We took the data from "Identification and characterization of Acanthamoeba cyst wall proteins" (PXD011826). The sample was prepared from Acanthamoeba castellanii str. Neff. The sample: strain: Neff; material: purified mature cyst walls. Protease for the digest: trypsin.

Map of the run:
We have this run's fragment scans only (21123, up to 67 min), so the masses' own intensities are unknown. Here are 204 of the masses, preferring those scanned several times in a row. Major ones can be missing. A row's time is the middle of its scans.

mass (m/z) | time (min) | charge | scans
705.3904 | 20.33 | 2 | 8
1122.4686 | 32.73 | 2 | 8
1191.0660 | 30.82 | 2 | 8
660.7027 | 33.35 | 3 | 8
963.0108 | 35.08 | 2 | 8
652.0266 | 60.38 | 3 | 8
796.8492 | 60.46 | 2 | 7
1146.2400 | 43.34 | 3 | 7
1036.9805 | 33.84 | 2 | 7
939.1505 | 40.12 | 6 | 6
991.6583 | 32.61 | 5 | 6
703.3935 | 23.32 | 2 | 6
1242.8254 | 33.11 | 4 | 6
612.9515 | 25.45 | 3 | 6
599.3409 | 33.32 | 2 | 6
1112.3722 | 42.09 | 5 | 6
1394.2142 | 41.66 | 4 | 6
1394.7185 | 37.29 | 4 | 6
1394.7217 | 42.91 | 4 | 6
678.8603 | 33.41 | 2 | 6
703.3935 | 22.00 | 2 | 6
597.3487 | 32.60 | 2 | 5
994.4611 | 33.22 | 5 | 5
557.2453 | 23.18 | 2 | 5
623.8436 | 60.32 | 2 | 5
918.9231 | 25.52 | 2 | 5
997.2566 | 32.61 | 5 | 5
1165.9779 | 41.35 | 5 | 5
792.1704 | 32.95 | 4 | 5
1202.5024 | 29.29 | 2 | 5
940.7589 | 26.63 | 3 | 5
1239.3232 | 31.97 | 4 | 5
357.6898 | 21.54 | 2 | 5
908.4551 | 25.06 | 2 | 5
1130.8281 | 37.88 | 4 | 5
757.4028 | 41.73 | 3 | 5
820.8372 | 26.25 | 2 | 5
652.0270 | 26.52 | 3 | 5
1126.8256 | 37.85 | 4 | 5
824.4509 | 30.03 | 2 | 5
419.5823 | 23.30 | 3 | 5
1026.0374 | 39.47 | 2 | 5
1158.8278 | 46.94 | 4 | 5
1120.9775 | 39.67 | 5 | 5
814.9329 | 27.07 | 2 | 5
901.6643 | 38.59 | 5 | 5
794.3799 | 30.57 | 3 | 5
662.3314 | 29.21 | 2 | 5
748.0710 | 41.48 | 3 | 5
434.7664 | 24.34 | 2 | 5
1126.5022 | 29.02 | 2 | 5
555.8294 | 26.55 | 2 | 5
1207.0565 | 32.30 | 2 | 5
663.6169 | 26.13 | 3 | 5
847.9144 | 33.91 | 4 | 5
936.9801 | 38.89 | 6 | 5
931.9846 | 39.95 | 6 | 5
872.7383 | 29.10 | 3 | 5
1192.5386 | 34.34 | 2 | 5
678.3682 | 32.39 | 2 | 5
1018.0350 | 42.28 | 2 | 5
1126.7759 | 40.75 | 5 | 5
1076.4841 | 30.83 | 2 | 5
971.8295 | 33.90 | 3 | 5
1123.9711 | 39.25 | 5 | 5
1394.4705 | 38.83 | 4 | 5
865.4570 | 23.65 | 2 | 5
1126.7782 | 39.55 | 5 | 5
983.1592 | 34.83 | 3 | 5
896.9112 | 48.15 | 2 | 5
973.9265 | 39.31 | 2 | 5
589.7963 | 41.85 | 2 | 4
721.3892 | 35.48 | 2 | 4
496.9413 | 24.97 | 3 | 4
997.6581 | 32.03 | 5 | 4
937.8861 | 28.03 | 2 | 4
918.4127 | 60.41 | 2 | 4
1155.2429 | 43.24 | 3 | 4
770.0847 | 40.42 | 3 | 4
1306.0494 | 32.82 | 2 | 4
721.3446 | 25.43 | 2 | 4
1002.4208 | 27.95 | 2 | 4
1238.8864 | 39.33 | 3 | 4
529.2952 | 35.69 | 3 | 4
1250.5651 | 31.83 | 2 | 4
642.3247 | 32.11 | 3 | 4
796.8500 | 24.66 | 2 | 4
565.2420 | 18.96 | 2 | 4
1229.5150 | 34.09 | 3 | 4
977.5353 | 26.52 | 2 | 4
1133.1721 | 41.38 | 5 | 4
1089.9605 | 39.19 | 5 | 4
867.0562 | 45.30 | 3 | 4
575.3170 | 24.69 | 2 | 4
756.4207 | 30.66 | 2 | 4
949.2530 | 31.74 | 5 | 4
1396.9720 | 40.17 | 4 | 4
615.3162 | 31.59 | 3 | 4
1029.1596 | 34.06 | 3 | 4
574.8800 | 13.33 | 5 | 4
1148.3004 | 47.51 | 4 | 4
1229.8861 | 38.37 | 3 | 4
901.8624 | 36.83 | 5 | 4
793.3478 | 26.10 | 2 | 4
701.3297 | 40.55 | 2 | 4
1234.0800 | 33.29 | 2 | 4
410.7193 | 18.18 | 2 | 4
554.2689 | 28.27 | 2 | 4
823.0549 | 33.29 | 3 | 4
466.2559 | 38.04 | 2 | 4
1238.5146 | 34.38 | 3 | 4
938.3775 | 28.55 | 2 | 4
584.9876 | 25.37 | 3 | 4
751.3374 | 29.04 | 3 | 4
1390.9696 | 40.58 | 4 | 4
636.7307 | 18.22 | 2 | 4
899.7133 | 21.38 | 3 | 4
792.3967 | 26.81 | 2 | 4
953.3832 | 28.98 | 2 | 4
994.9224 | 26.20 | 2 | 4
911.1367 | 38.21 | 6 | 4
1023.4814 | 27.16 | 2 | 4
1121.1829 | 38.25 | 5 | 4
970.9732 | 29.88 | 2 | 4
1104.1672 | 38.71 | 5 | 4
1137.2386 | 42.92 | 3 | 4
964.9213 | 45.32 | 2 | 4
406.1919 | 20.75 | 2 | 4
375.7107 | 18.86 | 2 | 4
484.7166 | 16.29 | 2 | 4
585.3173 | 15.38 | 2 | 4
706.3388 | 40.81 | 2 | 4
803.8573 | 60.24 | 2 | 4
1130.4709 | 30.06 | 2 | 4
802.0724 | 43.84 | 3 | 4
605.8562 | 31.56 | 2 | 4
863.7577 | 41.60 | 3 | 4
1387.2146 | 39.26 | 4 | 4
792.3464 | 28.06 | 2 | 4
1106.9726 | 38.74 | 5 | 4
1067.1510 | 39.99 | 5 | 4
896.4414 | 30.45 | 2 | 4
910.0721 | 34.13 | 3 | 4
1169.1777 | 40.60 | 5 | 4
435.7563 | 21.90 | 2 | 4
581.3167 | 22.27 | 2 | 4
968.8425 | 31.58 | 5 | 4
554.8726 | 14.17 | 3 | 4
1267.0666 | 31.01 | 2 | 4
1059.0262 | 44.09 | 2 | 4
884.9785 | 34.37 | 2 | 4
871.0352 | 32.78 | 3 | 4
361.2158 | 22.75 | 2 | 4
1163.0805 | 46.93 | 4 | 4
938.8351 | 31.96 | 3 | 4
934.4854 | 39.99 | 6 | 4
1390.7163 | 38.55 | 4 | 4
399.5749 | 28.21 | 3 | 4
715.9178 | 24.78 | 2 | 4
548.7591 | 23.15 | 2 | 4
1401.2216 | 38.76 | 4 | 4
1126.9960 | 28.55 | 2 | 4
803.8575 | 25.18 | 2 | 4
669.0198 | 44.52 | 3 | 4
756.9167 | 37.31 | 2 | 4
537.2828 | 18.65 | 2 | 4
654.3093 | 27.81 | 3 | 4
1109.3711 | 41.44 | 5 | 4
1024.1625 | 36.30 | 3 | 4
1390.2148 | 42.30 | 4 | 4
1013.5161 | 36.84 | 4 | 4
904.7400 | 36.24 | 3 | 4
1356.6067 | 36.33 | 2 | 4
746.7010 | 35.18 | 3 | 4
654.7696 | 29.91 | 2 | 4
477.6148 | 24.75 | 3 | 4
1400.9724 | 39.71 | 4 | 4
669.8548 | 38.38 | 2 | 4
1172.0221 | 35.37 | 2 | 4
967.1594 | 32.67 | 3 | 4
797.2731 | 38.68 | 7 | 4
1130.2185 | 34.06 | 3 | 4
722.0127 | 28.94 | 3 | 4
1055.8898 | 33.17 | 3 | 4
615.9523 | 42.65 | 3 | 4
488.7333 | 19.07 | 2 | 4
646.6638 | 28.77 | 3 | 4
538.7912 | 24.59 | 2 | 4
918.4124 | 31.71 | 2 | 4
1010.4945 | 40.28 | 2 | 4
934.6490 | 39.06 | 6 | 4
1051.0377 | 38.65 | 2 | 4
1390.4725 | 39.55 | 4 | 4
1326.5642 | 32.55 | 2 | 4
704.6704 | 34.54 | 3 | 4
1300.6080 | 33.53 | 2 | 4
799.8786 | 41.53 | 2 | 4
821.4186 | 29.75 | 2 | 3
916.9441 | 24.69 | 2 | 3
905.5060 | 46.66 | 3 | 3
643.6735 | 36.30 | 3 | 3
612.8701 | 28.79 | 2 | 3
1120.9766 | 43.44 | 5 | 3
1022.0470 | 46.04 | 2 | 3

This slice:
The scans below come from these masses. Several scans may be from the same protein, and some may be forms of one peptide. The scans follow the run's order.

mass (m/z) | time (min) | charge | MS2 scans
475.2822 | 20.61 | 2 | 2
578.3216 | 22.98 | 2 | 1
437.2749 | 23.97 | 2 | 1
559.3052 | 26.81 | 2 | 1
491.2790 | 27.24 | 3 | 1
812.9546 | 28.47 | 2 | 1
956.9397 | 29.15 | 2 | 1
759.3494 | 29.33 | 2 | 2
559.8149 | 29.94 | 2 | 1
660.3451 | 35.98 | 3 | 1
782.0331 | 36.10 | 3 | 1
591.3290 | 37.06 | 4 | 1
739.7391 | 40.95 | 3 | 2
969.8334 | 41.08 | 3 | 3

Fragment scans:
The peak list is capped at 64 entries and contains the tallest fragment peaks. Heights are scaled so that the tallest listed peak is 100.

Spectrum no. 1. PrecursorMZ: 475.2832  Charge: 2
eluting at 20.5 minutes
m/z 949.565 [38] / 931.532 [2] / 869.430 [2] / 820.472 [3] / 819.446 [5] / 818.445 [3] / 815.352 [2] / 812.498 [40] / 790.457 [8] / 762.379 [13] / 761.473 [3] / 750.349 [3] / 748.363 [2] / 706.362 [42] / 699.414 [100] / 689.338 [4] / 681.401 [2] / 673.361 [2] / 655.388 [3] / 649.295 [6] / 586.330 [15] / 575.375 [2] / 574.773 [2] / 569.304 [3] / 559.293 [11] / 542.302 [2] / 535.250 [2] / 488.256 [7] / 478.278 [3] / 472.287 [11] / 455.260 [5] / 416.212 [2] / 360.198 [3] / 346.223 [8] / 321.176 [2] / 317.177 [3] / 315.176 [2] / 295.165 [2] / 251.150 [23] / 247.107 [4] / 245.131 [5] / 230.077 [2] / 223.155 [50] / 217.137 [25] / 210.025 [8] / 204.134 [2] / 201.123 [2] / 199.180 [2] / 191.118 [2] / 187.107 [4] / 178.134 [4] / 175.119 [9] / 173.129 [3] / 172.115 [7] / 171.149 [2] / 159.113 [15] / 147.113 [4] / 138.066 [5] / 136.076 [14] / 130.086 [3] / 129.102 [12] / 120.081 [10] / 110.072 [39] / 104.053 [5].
Peaks accounted for:
110.07,imm. H
173.13,internal LS-CO
175.12,y1
201.12,internal LS
223.16,a2
251.15,b2
346.22,b3-H2O
455.26,y4-NH3
472.29,y4
478.28,b4
569.30,y5-NH3
586.33,y5
681.40,y6-H2O
699.41,y6
812.50,y7
Proposed sequence: HILNPLSR [confident, 99%]
Protein: ATPase with chaperone activity, putative (ACA1_369850, L8GZ67)

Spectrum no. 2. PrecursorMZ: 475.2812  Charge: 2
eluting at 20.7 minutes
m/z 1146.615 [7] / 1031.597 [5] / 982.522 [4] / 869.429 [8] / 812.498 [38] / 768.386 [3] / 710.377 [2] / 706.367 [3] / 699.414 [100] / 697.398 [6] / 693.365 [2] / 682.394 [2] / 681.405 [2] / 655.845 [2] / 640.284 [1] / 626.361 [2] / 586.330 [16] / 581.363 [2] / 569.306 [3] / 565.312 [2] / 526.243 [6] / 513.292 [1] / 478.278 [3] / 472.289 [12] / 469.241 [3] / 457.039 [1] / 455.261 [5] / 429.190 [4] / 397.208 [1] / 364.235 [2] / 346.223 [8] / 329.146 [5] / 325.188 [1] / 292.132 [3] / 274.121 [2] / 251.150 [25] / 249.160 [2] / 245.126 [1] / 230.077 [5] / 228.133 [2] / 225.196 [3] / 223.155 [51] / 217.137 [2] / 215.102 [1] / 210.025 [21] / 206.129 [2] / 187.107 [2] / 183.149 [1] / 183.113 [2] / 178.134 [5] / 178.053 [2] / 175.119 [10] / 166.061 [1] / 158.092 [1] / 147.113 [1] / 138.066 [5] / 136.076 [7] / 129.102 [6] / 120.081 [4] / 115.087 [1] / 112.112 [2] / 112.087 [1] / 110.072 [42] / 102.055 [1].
Same precursor as scan 1 and at about the same time. Shared peaks include that scan's b2, b4, y1, y4, y5, y6 and y7.
Peaks accounted for:
110.07,imm. H
112.09,imm. R-NH3
158.09,y1-NH3
175.12,y1
223.16,a2
228.13,y4-NH3++
245.13,y2-NH3
251.15,b2
325.19,internal LNP
346.22,b3-H2O
364.24,b3
455.26,y4-NH3
472.29,y4
478.28,b4
569.31,y5-NH3
586.33,y5
681.41,y6-H2O
682.39,y6-NH3
699.41,y6
812.50,y7
Proposed sequence: HILNPLSR [confident, 99%]
Protein: ATPase with chaperone activity, putative (ACA1_369850, L8GZ67)

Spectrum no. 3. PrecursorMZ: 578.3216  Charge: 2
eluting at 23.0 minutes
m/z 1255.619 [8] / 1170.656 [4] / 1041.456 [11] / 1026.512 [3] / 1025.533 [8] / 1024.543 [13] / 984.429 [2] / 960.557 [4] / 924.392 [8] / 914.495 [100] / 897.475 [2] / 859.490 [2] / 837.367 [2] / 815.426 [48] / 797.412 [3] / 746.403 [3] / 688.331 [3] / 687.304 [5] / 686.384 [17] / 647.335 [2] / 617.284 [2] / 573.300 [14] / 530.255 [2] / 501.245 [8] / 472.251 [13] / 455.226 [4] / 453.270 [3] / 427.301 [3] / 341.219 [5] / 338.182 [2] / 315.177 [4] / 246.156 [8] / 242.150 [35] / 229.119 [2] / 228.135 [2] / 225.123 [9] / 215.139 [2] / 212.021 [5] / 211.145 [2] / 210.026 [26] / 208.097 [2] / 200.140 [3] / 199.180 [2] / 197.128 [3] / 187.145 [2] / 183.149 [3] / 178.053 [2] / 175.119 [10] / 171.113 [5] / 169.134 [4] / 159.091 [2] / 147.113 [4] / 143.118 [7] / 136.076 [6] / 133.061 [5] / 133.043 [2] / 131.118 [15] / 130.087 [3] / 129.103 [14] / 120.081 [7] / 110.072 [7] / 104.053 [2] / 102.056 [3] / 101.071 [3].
Peaks accounted for:
101.07,imm. Q
102.06,imm. E
175.12,y1
187.15,internal LT-CO
197.13,internal LT-H2O
200.14,internal QV-CO
215.14,internal LT
225.12,b2-NH3
228.14,internal QV
229.12,internal VE
242.15,b2
246.16,y2
341.22,b3
455.23,y4-NH3
472.25,y4
573.30,y5
686.38,y6
797.41,y7-H2O
815.43,y7
897.48,y8-NH3
914.50,y8
1024.54,y9-H2O
1025.53,y9-NH3
Proposed sequence: IQVELTPEAR [confident, 99%]
Protein: ATPase with chaperone activity, putative (ACA1_369850, L8GZ67)

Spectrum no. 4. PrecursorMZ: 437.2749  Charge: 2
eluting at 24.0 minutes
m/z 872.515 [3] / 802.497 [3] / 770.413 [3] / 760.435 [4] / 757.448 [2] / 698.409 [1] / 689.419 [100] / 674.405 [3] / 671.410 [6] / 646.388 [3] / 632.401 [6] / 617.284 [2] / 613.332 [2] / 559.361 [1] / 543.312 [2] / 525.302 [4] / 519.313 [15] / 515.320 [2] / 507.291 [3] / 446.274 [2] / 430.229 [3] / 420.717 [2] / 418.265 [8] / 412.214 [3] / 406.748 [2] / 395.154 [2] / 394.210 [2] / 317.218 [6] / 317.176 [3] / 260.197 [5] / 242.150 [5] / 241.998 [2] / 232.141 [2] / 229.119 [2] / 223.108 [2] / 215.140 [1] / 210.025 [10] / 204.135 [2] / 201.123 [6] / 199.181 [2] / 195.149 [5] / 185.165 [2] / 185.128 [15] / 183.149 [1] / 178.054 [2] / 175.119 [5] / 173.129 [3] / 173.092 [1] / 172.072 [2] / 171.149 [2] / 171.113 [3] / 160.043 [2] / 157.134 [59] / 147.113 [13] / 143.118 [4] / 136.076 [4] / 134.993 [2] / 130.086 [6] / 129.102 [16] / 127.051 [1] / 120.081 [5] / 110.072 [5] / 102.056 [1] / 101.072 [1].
Peaks accounted for:
129.10,y1-H2O
130.09,y1-NH3
143.12,internal LG-CO
147.11,y1
157.13,a2
171.11,internal LG
185.13,b2
201.12,y4-NH3++
215.14,internal LT
242.15,b3
260.20,y2
317.22,y3
418.27,y4
519.31,y5
632.40,y6
671.41,y7-H2O
689.42,y7
802.50,y8
Proposed sequence: ALGLTTGLK [confident, 99%]
Protein: Glutamate dehydrogenase (ACA1_376730, L8HFB5)

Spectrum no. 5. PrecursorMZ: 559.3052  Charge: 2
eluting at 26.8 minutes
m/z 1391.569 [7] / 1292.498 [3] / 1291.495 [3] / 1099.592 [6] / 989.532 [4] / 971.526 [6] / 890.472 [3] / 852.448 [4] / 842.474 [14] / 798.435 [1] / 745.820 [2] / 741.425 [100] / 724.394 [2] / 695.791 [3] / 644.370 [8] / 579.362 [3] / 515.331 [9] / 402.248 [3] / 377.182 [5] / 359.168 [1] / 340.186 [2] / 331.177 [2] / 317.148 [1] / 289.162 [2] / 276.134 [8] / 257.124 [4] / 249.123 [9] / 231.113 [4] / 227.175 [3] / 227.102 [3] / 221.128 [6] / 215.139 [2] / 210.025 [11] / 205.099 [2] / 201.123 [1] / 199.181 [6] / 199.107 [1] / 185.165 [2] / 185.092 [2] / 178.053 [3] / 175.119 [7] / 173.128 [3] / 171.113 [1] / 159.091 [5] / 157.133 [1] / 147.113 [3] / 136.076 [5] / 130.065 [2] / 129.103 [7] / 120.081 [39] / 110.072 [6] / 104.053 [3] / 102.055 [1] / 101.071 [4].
Peaks accounted for:
101.07,a2
102.06,imm. E
120.08,imm. F
171.11,internal TP-CO
175.12,y1
199.11,internal TP
199.18,internal LL-CO
221.13,internal FT-CO
227.10,internal PE
227.18,internal LL
231.11,internal FT-H2O
249.12,internal FT
276.13,b3
289.16,y2
340.19,internal PEL
359.17,b4-H2O
377.18,b4
402.25,y3
515.33,y4
644.37,y5
724.39,y6-NH3
741.43,y6
842.47,y7
971.53,y8-H2O
989.53,y8
Proposed sequence: GAFTPELLNR [confident, 99%]
Protein: ATPase with chaperone activity, putative (ACA1_369850, L8GZ67)

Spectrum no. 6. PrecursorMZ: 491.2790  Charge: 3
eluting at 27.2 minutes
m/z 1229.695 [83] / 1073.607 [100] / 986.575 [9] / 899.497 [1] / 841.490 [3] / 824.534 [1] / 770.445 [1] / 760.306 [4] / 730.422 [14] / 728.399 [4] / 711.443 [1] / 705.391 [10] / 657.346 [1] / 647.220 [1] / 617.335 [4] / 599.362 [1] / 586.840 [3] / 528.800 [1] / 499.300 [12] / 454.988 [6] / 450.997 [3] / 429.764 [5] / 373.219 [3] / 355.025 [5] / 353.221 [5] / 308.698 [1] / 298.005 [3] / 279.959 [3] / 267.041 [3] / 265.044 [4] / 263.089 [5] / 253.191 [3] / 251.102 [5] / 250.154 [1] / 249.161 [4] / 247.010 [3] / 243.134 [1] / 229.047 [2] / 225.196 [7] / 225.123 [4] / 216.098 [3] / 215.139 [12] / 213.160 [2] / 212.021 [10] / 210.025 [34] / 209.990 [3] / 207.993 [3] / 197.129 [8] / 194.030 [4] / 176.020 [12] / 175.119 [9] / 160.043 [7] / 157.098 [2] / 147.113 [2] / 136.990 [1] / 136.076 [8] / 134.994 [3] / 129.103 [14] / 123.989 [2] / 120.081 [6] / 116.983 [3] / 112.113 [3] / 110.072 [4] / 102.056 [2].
Peaks accounted for:
102.06,a1
129.10,internal GV-CO
157.10,internal GV
175.12,y1
215.14,a2
216.10,internal SQ
225.12,b2-H2O
243.13,b2
308.70,y5++
373.22,y6++
429.76,y7++
586.84,y10++
599.36,y5-NH3
728.40,y6-NH3
841.49,y7-NH3
986.58,y8
1073.61,y9
1229.70,y11
Proposed sequence: ELGVSQIEAITRR [confident, 99%]
Protein: Glutamate dehydrogenase (ACA1_376730, L8HFB5)

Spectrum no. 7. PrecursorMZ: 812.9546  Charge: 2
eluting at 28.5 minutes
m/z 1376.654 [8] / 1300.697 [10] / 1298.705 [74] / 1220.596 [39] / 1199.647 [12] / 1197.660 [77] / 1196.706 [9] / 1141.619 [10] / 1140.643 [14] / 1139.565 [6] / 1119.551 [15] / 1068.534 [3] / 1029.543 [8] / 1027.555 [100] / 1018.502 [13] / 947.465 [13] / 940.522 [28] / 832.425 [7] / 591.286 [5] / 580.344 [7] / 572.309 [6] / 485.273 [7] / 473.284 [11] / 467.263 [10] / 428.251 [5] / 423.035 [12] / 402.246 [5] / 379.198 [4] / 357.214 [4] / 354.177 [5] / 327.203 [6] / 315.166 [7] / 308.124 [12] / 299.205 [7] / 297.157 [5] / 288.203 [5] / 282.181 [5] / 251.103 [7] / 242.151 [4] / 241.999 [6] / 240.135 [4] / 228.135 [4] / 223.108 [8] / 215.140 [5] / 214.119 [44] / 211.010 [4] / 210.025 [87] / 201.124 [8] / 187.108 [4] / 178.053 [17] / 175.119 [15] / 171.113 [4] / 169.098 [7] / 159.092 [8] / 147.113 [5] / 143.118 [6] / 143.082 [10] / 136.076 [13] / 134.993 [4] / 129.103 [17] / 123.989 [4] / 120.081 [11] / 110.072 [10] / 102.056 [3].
Peaks accounted for:
102.06,imm. E
143.08,b2
143.12,internal GL-CO
171.11,internal GL
175.12,y1
201.12,internal LS
214.12,b3
215.14,internal LT
228.14,internal NI
242.15,internal QI
288.20,y2
327.20,b4
357.21,internal AALT
402.25,y3
428.25,b5
467.26,b6-H2O
473.28,y4
485.27,b6
580.34,b7-H2O
940.52,y8
1027.56,y9
1140.64,y10
1197.66,y11
1298.71,y12
Proposed sequence: AAALTGLSEPQIANIR [confident, 99%]
Protein: Glutamate dehydrogenase (ACA1_376730, L8HFB5)

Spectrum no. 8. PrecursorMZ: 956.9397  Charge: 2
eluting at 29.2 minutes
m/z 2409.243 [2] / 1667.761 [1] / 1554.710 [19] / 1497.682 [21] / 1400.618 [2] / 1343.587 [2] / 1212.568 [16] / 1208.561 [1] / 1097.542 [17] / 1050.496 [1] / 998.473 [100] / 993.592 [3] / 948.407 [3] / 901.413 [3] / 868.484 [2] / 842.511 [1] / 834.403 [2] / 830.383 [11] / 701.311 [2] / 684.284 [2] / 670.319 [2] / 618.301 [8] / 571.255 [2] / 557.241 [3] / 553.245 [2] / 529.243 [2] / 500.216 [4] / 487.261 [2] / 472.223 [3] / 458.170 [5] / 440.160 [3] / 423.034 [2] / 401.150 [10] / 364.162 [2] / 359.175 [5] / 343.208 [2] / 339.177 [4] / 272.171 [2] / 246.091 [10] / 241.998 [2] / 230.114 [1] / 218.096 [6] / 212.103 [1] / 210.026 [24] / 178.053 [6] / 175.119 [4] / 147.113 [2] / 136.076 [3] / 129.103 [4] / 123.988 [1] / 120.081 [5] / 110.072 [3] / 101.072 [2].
Peaks accounted for:
175.12,y1
212.10,internal GPG
218.10,a2
246.09,b2
272.17,y2
359.18,b3
401.15,internal PGMD
487.26,y5
500.22,internal PGMDV
553.25,b6-NH3
618.30,y6
684.28,b7-NH3
701.31,b7
830.38,y8
834.40,y17++
901.41,y9
998.47,y10
1097.54,y11
1212.57,y12
1400.62,y14
1497.68,y15
1554.71,y16
Proposed sequence: NMLGPGMDVPAPDMGTGPR [confident, 99%]
Protein: Glutamate dehydrogenase (ACA1_376730, L8HFB5)

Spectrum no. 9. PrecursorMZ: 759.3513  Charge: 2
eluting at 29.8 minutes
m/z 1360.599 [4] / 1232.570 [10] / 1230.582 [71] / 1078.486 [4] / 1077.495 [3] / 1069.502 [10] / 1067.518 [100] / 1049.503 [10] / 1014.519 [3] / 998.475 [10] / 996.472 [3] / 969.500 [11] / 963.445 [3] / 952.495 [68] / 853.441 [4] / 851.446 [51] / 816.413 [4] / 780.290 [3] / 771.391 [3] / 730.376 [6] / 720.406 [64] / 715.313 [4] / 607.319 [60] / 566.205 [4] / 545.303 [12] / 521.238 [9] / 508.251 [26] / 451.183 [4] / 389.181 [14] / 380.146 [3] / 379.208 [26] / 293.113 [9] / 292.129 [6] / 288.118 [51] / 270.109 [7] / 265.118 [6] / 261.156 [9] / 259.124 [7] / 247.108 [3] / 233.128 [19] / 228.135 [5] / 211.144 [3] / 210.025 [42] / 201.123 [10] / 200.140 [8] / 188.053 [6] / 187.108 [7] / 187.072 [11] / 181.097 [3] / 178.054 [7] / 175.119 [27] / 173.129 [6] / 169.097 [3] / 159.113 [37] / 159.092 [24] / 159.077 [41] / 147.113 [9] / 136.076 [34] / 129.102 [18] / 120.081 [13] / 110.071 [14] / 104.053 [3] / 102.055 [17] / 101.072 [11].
Peaks accounted for:
102.06,imm. E
104.05,imm. M
120.08,imm. F
136.08,imm. Y
159.08,b2
175.12,y1
187.07,internal GE
265.12,internal EY-CO
270.11,b3-H2O
288.12,b3
293.11,internal EY
379.21,y3
380.15,internal YDT
451.18,b4
508.25,y4
566.21,b5
607.32,y5
720.41,y6
780.29,b7-H2O
851.45,y7
952.50,y8
1049.50,y9-H2O
1067.52,y9
1230.58,y10
Proposed sequence: TGEYDTMIVEGFR [confident, 99%]
Protein: Glutamate dehydrogenase (ACA1_376730, L8HFB5)

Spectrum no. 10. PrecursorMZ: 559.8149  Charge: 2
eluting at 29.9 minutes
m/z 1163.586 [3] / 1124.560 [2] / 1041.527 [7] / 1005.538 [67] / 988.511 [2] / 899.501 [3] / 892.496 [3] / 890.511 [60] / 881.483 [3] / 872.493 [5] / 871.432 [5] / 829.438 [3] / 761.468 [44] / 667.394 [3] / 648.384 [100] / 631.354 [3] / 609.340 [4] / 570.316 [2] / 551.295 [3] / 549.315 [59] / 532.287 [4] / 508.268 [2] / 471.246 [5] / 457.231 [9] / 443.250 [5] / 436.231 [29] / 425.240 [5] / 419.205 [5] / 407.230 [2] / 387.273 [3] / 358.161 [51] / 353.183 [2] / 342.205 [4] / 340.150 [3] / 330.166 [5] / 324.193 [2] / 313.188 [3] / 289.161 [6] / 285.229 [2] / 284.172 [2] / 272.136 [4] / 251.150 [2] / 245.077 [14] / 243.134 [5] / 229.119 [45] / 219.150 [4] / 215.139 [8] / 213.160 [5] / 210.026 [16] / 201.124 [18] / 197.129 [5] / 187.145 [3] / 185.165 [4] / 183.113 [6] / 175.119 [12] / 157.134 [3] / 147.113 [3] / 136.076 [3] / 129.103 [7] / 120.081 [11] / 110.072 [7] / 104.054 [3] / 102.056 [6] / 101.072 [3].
Peaks accounted for:
102.06,imm. E
120.08,imm. F
175.12,y1
185.17,internal IV-CO
201.12,a2
213.16,internal IV
215.14,internal EI-CO
229.12,b2
243.13,internal EI
245.08,internal DE
272.14,y2-NH3
289.16,y2
324.19,internal EIV-H2O
330.17,a3
340.15,b3-H2O
342.21,internal EIV
358.16,b3
419.21,y3-NH3
436.23,y3
443.25,a4
457.23,internal DEIV
471.25,b4
532.29,y4-NH3
549.32,y4
570.32,b5
631.35,y5-NH3
648.38,y5
761.47,y6
872.49,y7-H2O
890.51,y7
988.51,y8-NH3
1005.54,y8
Proposed sequence: IDEIVLFNR [confident, 99%]
Protein: ATPase with chaperone activity, putative (ACA1_369850, L8GZ67)

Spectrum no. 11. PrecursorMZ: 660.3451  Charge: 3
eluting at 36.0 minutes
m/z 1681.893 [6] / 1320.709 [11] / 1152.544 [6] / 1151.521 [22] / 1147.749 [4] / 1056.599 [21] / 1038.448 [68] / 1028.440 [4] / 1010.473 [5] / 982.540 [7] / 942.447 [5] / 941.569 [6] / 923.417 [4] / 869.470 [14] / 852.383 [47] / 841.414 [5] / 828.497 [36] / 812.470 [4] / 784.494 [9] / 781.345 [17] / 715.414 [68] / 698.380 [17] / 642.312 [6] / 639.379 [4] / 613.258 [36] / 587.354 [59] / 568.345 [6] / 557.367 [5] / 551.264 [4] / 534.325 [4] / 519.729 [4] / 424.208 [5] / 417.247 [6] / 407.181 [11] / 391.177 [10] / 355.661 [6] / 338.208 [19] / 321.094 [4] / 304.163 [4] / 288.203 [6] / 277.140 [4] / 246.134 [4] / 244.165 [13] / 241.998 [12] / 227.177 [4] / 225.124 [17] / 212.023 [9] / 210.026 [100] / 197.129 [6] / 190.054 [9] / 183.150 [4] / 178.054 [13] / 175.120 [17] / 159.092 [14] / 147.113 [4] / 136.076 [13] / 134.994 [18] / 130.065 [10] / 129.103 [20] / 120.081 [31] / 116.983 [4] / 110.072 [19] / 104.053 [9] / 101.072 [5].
Peaks accounted for:
101.07,imm. Q
175.12,y1
227.18,internal LI
304.16,y2
355.66,b6++
391.18,b7++
417.25,y3
519.73,b10++
587.35,y5
613.26,b5
698.38,y6-NH3
715.41,y6
781.35,b7
828.50,y7
852.38,b8
923.42,b9
941.57,y8
1038.45,b10
1056.60,y9
1151.52,b11
Proposed sequence: ERDPDPAAADLIQGLLER [confident, 99%]
Protein: non-specific serine/threonine protein kinase (ACA1_400210, L8GIE6)

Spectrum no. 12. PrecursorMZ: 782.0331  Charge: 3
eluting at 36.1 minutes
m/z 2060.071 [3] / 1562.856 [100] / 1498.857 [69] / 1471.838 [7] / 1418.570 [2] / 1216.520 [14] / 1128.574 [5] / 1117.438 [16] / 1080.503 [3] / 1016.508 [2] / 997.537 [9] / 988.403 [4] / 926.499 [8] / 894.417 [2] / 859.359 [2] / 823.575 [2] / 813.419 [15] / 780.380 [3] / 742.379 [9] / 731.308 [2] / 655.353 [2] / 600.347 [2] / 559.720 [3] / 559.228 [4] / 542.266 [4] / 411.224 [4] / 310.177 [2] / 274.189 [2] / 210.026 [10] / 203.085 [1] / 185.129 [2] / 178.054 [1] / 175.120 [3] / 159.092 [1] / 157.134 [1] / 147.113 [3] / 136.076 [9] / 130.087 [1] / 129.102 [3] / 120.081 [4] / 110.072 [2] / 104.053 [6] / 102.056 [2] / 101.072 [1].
Peaks accounted for:
101.07,imm. Q
102.06,imm. E
104.05,imm. M
110.07,imm. H
129.10,y1-H2O
130.09,y1-NH3
136.08,imm. Y
147.11,y1
310.18,y2
411.22,y3
542.27,y4
559.23,b9++
655.35,y5
731.31,b6
742.38,y6
813.42,y7
859.36,b7
926.50,y8
988.40,b8
997.54,y9
1117.44,b9
1128.57,y10
1216.52,b10
1418.57,b12
Proposed sequence: YSEHVDQEEVMALASLMTYK [confident, 99%]
Protein: Glutamate dehydrogenase (ACA1_376730, L8HFB5)

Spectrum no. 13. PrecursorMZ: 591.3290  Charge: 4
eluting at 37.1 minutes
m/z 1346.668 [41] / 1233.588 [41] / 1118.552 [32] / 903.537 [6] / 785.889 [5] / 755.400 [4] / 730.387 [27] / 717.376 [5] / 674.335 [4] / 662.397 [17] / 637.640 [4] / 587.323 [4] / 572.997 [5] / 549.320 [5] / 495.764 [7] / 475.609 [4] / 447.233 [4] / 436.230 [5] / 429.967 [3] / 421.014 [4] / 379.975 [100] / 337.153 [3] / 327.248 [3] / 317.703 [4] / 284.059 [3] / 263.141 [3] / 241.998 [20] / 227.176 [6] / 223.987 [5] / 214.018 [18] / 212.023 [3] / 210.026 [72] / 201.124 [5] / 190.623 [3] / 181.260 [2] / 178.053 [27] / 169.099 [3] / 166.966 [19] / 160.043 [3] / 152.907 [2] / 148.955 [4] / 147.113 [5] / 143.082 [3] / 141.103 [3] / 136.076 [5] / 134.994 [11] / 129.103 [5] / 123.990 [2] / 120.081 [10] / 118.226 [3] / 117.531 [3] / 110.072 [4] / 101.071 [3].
Peaks accounted for:
101.07,imm. Q
110.07,imm. H
436.23,b4
447.23,y4
549.32,b5
662.40,b6
730.39,y13++
785.89,y14-NH3++
903.54,b8
1118.55,y10
1233.59,y11
1346.67,y12
Proposed sequence: AIHNILLQILDEGRLTDSQGR [fairly confident, 90%]
Protein: ATPase with chaperone activity, putative (ACA1_369850, L8GZ67)

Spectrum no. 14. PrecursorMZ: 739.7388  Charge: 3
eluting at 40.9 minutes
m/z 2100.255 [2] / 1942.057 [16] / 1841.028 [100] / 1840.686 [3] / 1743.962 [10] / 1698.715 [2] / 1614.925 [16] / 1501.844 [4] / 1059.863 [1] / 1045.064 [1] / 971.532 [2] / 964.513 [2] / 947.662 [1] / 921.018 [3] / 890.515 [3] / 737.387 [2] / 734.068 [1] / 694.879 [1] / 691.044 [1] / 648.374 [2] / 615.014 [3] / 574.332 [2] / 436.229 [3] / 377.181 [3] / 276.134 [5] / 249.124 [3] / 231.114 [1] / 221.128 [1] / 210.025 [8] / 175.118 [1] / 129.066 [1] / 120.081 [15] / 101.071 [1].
Against scan 10, the neutral mass is about 1098.58 Da heavier. The peaks in common include that scan's y1, y3, y5 and y7.
Peaks accounted for:
101.07,a2
120.08,imm. F
129.07,b2
175.12,y1
221.13,internal FT-CO
231.11,internal FT-H2O
249.12,internal FT
276.13,b3
377.18,b4
436.23,y3
648.37,y5
694.88,y11++
734.07,parent-NH3+++
890.52,y7
921.02,y15++
971.53,y16++
1045.06,y17++
1501.84,y12
1614.93,y13
1743.96,y14
1841.03,y15
1942.06,y16
Proposed sequence: GAFTPELLNRIDEIVLFNR [confident, 99%]
Protein: ATPase with chaperone activity, putative (ACA1_369850, L8GZ67)

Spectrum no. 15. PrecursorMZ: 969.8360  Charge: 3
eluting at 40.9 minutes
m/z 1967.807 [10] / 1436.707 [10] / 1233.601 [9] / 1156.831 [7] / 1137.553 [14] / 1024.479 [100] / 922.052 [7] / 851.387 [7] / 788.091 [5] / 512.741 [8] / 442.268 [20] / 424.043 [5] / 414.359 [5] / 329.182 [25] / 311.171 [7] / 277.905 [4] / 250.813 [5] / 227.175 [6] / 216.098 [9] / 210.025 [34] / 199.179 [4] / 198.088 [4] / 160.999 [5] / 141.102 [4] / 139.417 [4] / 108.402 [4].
Peaks accounted for:
198.09,b2-H2O
199.18,internal II-CO
216.10,b2
227.18,internal II
311.17,b3-H2O
329.18,b3
442.27,b4
512.74,y10++
1024.48,y10
1137.55,y11
1233.60,y24++
1436.71,y14
Proposed sequence: NTIIIMTSNLGAEILADLPPGHSSSEAR [tentative, 60%]
Protein: ATPase with chaperone activity, putative (ACA1_369850, L8GZ67), if the peptide is right

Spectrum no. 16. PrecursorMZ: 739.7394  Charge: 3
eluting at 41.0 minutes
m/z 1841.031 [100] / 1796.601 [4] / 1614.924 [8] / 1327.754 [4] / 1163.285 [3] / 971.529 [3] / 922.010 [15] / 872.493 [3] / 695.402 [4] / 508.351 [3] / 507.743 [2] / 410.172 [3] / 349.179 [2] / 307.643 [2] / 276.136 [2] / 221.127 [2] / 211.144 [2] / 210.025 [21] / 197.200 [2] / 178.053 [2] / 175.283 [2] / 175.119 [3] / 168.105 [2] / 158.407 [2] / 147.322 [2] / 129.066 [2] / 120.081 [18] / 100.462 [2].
Same precursor as scan 14 and at about the same time. The peaks in common include scan 14's b2, b3, y1, y13 and y15.
Peaks accounted for:
120.08,imm. F
129.07,b2
175.12,y1
276.14,b3
872.49,y14++
1614.92,y13
1841.03,y15
Proposed sequence: GAFTPELLNRIDEIVLFNR [fairly confident, 90%]
Protein: ATPase with chaperone activity, putative (ACA1_369850, L8GZ67)

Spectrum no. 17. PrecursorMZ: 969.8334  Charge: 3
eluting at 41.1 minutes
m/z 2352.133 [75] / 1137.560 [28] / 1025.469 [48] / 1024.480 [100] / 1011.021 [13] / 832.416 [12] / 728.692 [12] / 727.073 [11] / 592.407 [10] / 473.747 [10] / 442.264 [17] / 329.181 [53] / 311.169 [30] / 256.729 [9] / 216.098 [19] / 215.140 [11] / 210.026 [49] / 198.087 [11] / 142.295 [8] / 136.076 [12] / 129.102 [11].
Peaks accounted for:
198.09,b2-H2O
215.14,internal TI
216.10,b2
311.17,b3-H2O
329.18,b3
442.26,b4
1024.48,y10
1137.56,y11
Proposed sequence: NTIIIMTSNLGAEILADLPPGHSSSEAR [tentative, 60%]
Protein: ATPase with chaperone activity, putative (ACA1_369850, L8GZ67), if the peptide is right

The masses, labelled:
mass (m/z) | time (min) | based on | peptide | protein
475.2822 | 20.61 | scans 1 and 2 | HILNPLSR | ATPase with chaperone activity, putative (L8GZ67)
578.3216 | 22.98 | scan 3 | IQVELTPEAR | ATPase with chaperone activity, putative (L8GZ67)
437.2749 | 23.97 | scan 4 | ALGLTTGLK | Glutamate dehydrogenase (L8HFB5)
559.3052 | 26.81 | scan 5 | GAFTPELLNR | ATPase with chaperone activity, putative (L8GZ67)
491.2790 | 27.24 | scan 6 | ELGVSQIEAITRR | Glutamate dehydrogenase (L8HFB5)
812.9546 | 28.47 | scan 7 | AAALTGLSEPQIANIR | Glutamate dehydrogenase (L8HFB5)
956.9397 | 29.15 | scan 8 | NMLGPGMDVPAPDMGTGPR | Glutamate dehydrogenase (L8HFB5)
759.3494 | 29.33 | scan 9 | TGEYDTMIVEGFR | Glutamate dehydrogenase (L8HFB5)
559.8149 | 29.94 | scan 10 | IDEIVLFNR | ATPase with chaperone activity, putative (L8GZ67)
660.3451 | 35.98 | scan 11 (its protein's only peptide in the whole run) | ERDPDPAAADLIQGLLER | non-specific serine/threonine protein kinase (L8GIE6) (rests on one peptide)
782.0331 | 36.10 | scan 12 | YSEHVDQEEVMALASLMTYK | Glutamate dehydrogenase (L8HFB5)
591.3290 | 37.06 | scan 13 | AIHNILLQILDEGRLTDSQGR | ATPase with chaperone activity, putative (L8GZ67)
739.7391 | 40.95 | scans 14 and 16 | GAFTPELLNRIDEIVLFNR | ATPase with chaperone activity, putative (L8GZ67)
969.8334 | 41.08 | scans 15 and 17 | NTIIIMTSNLGAEILADLPPGHSSSEAR (uncertain) | ATPase with chaperone activity, putative (L8GZ67), if the peptide is right

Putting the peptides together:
- Scans 1, 2, 3, 5, 10, 13, 14 and 16: 6 peptides of ATPase with chaperone activity, putative (ACA1_369850, L8GZ67). These scans cover residues 567-587, 629-647, 673-682 and 706-713 of its 785 residues. Scans 15 and 17 may belong here too.
- Scans 4, 6, 7, 8, 9 and 12: 6 peptides of Glutamate dehydrogenase (ACA1_376730, L8HFB5). These scans cover residues 14-29, 49-61, 77-96, 117-129, 138-156 and 216-224 of its 469 residues.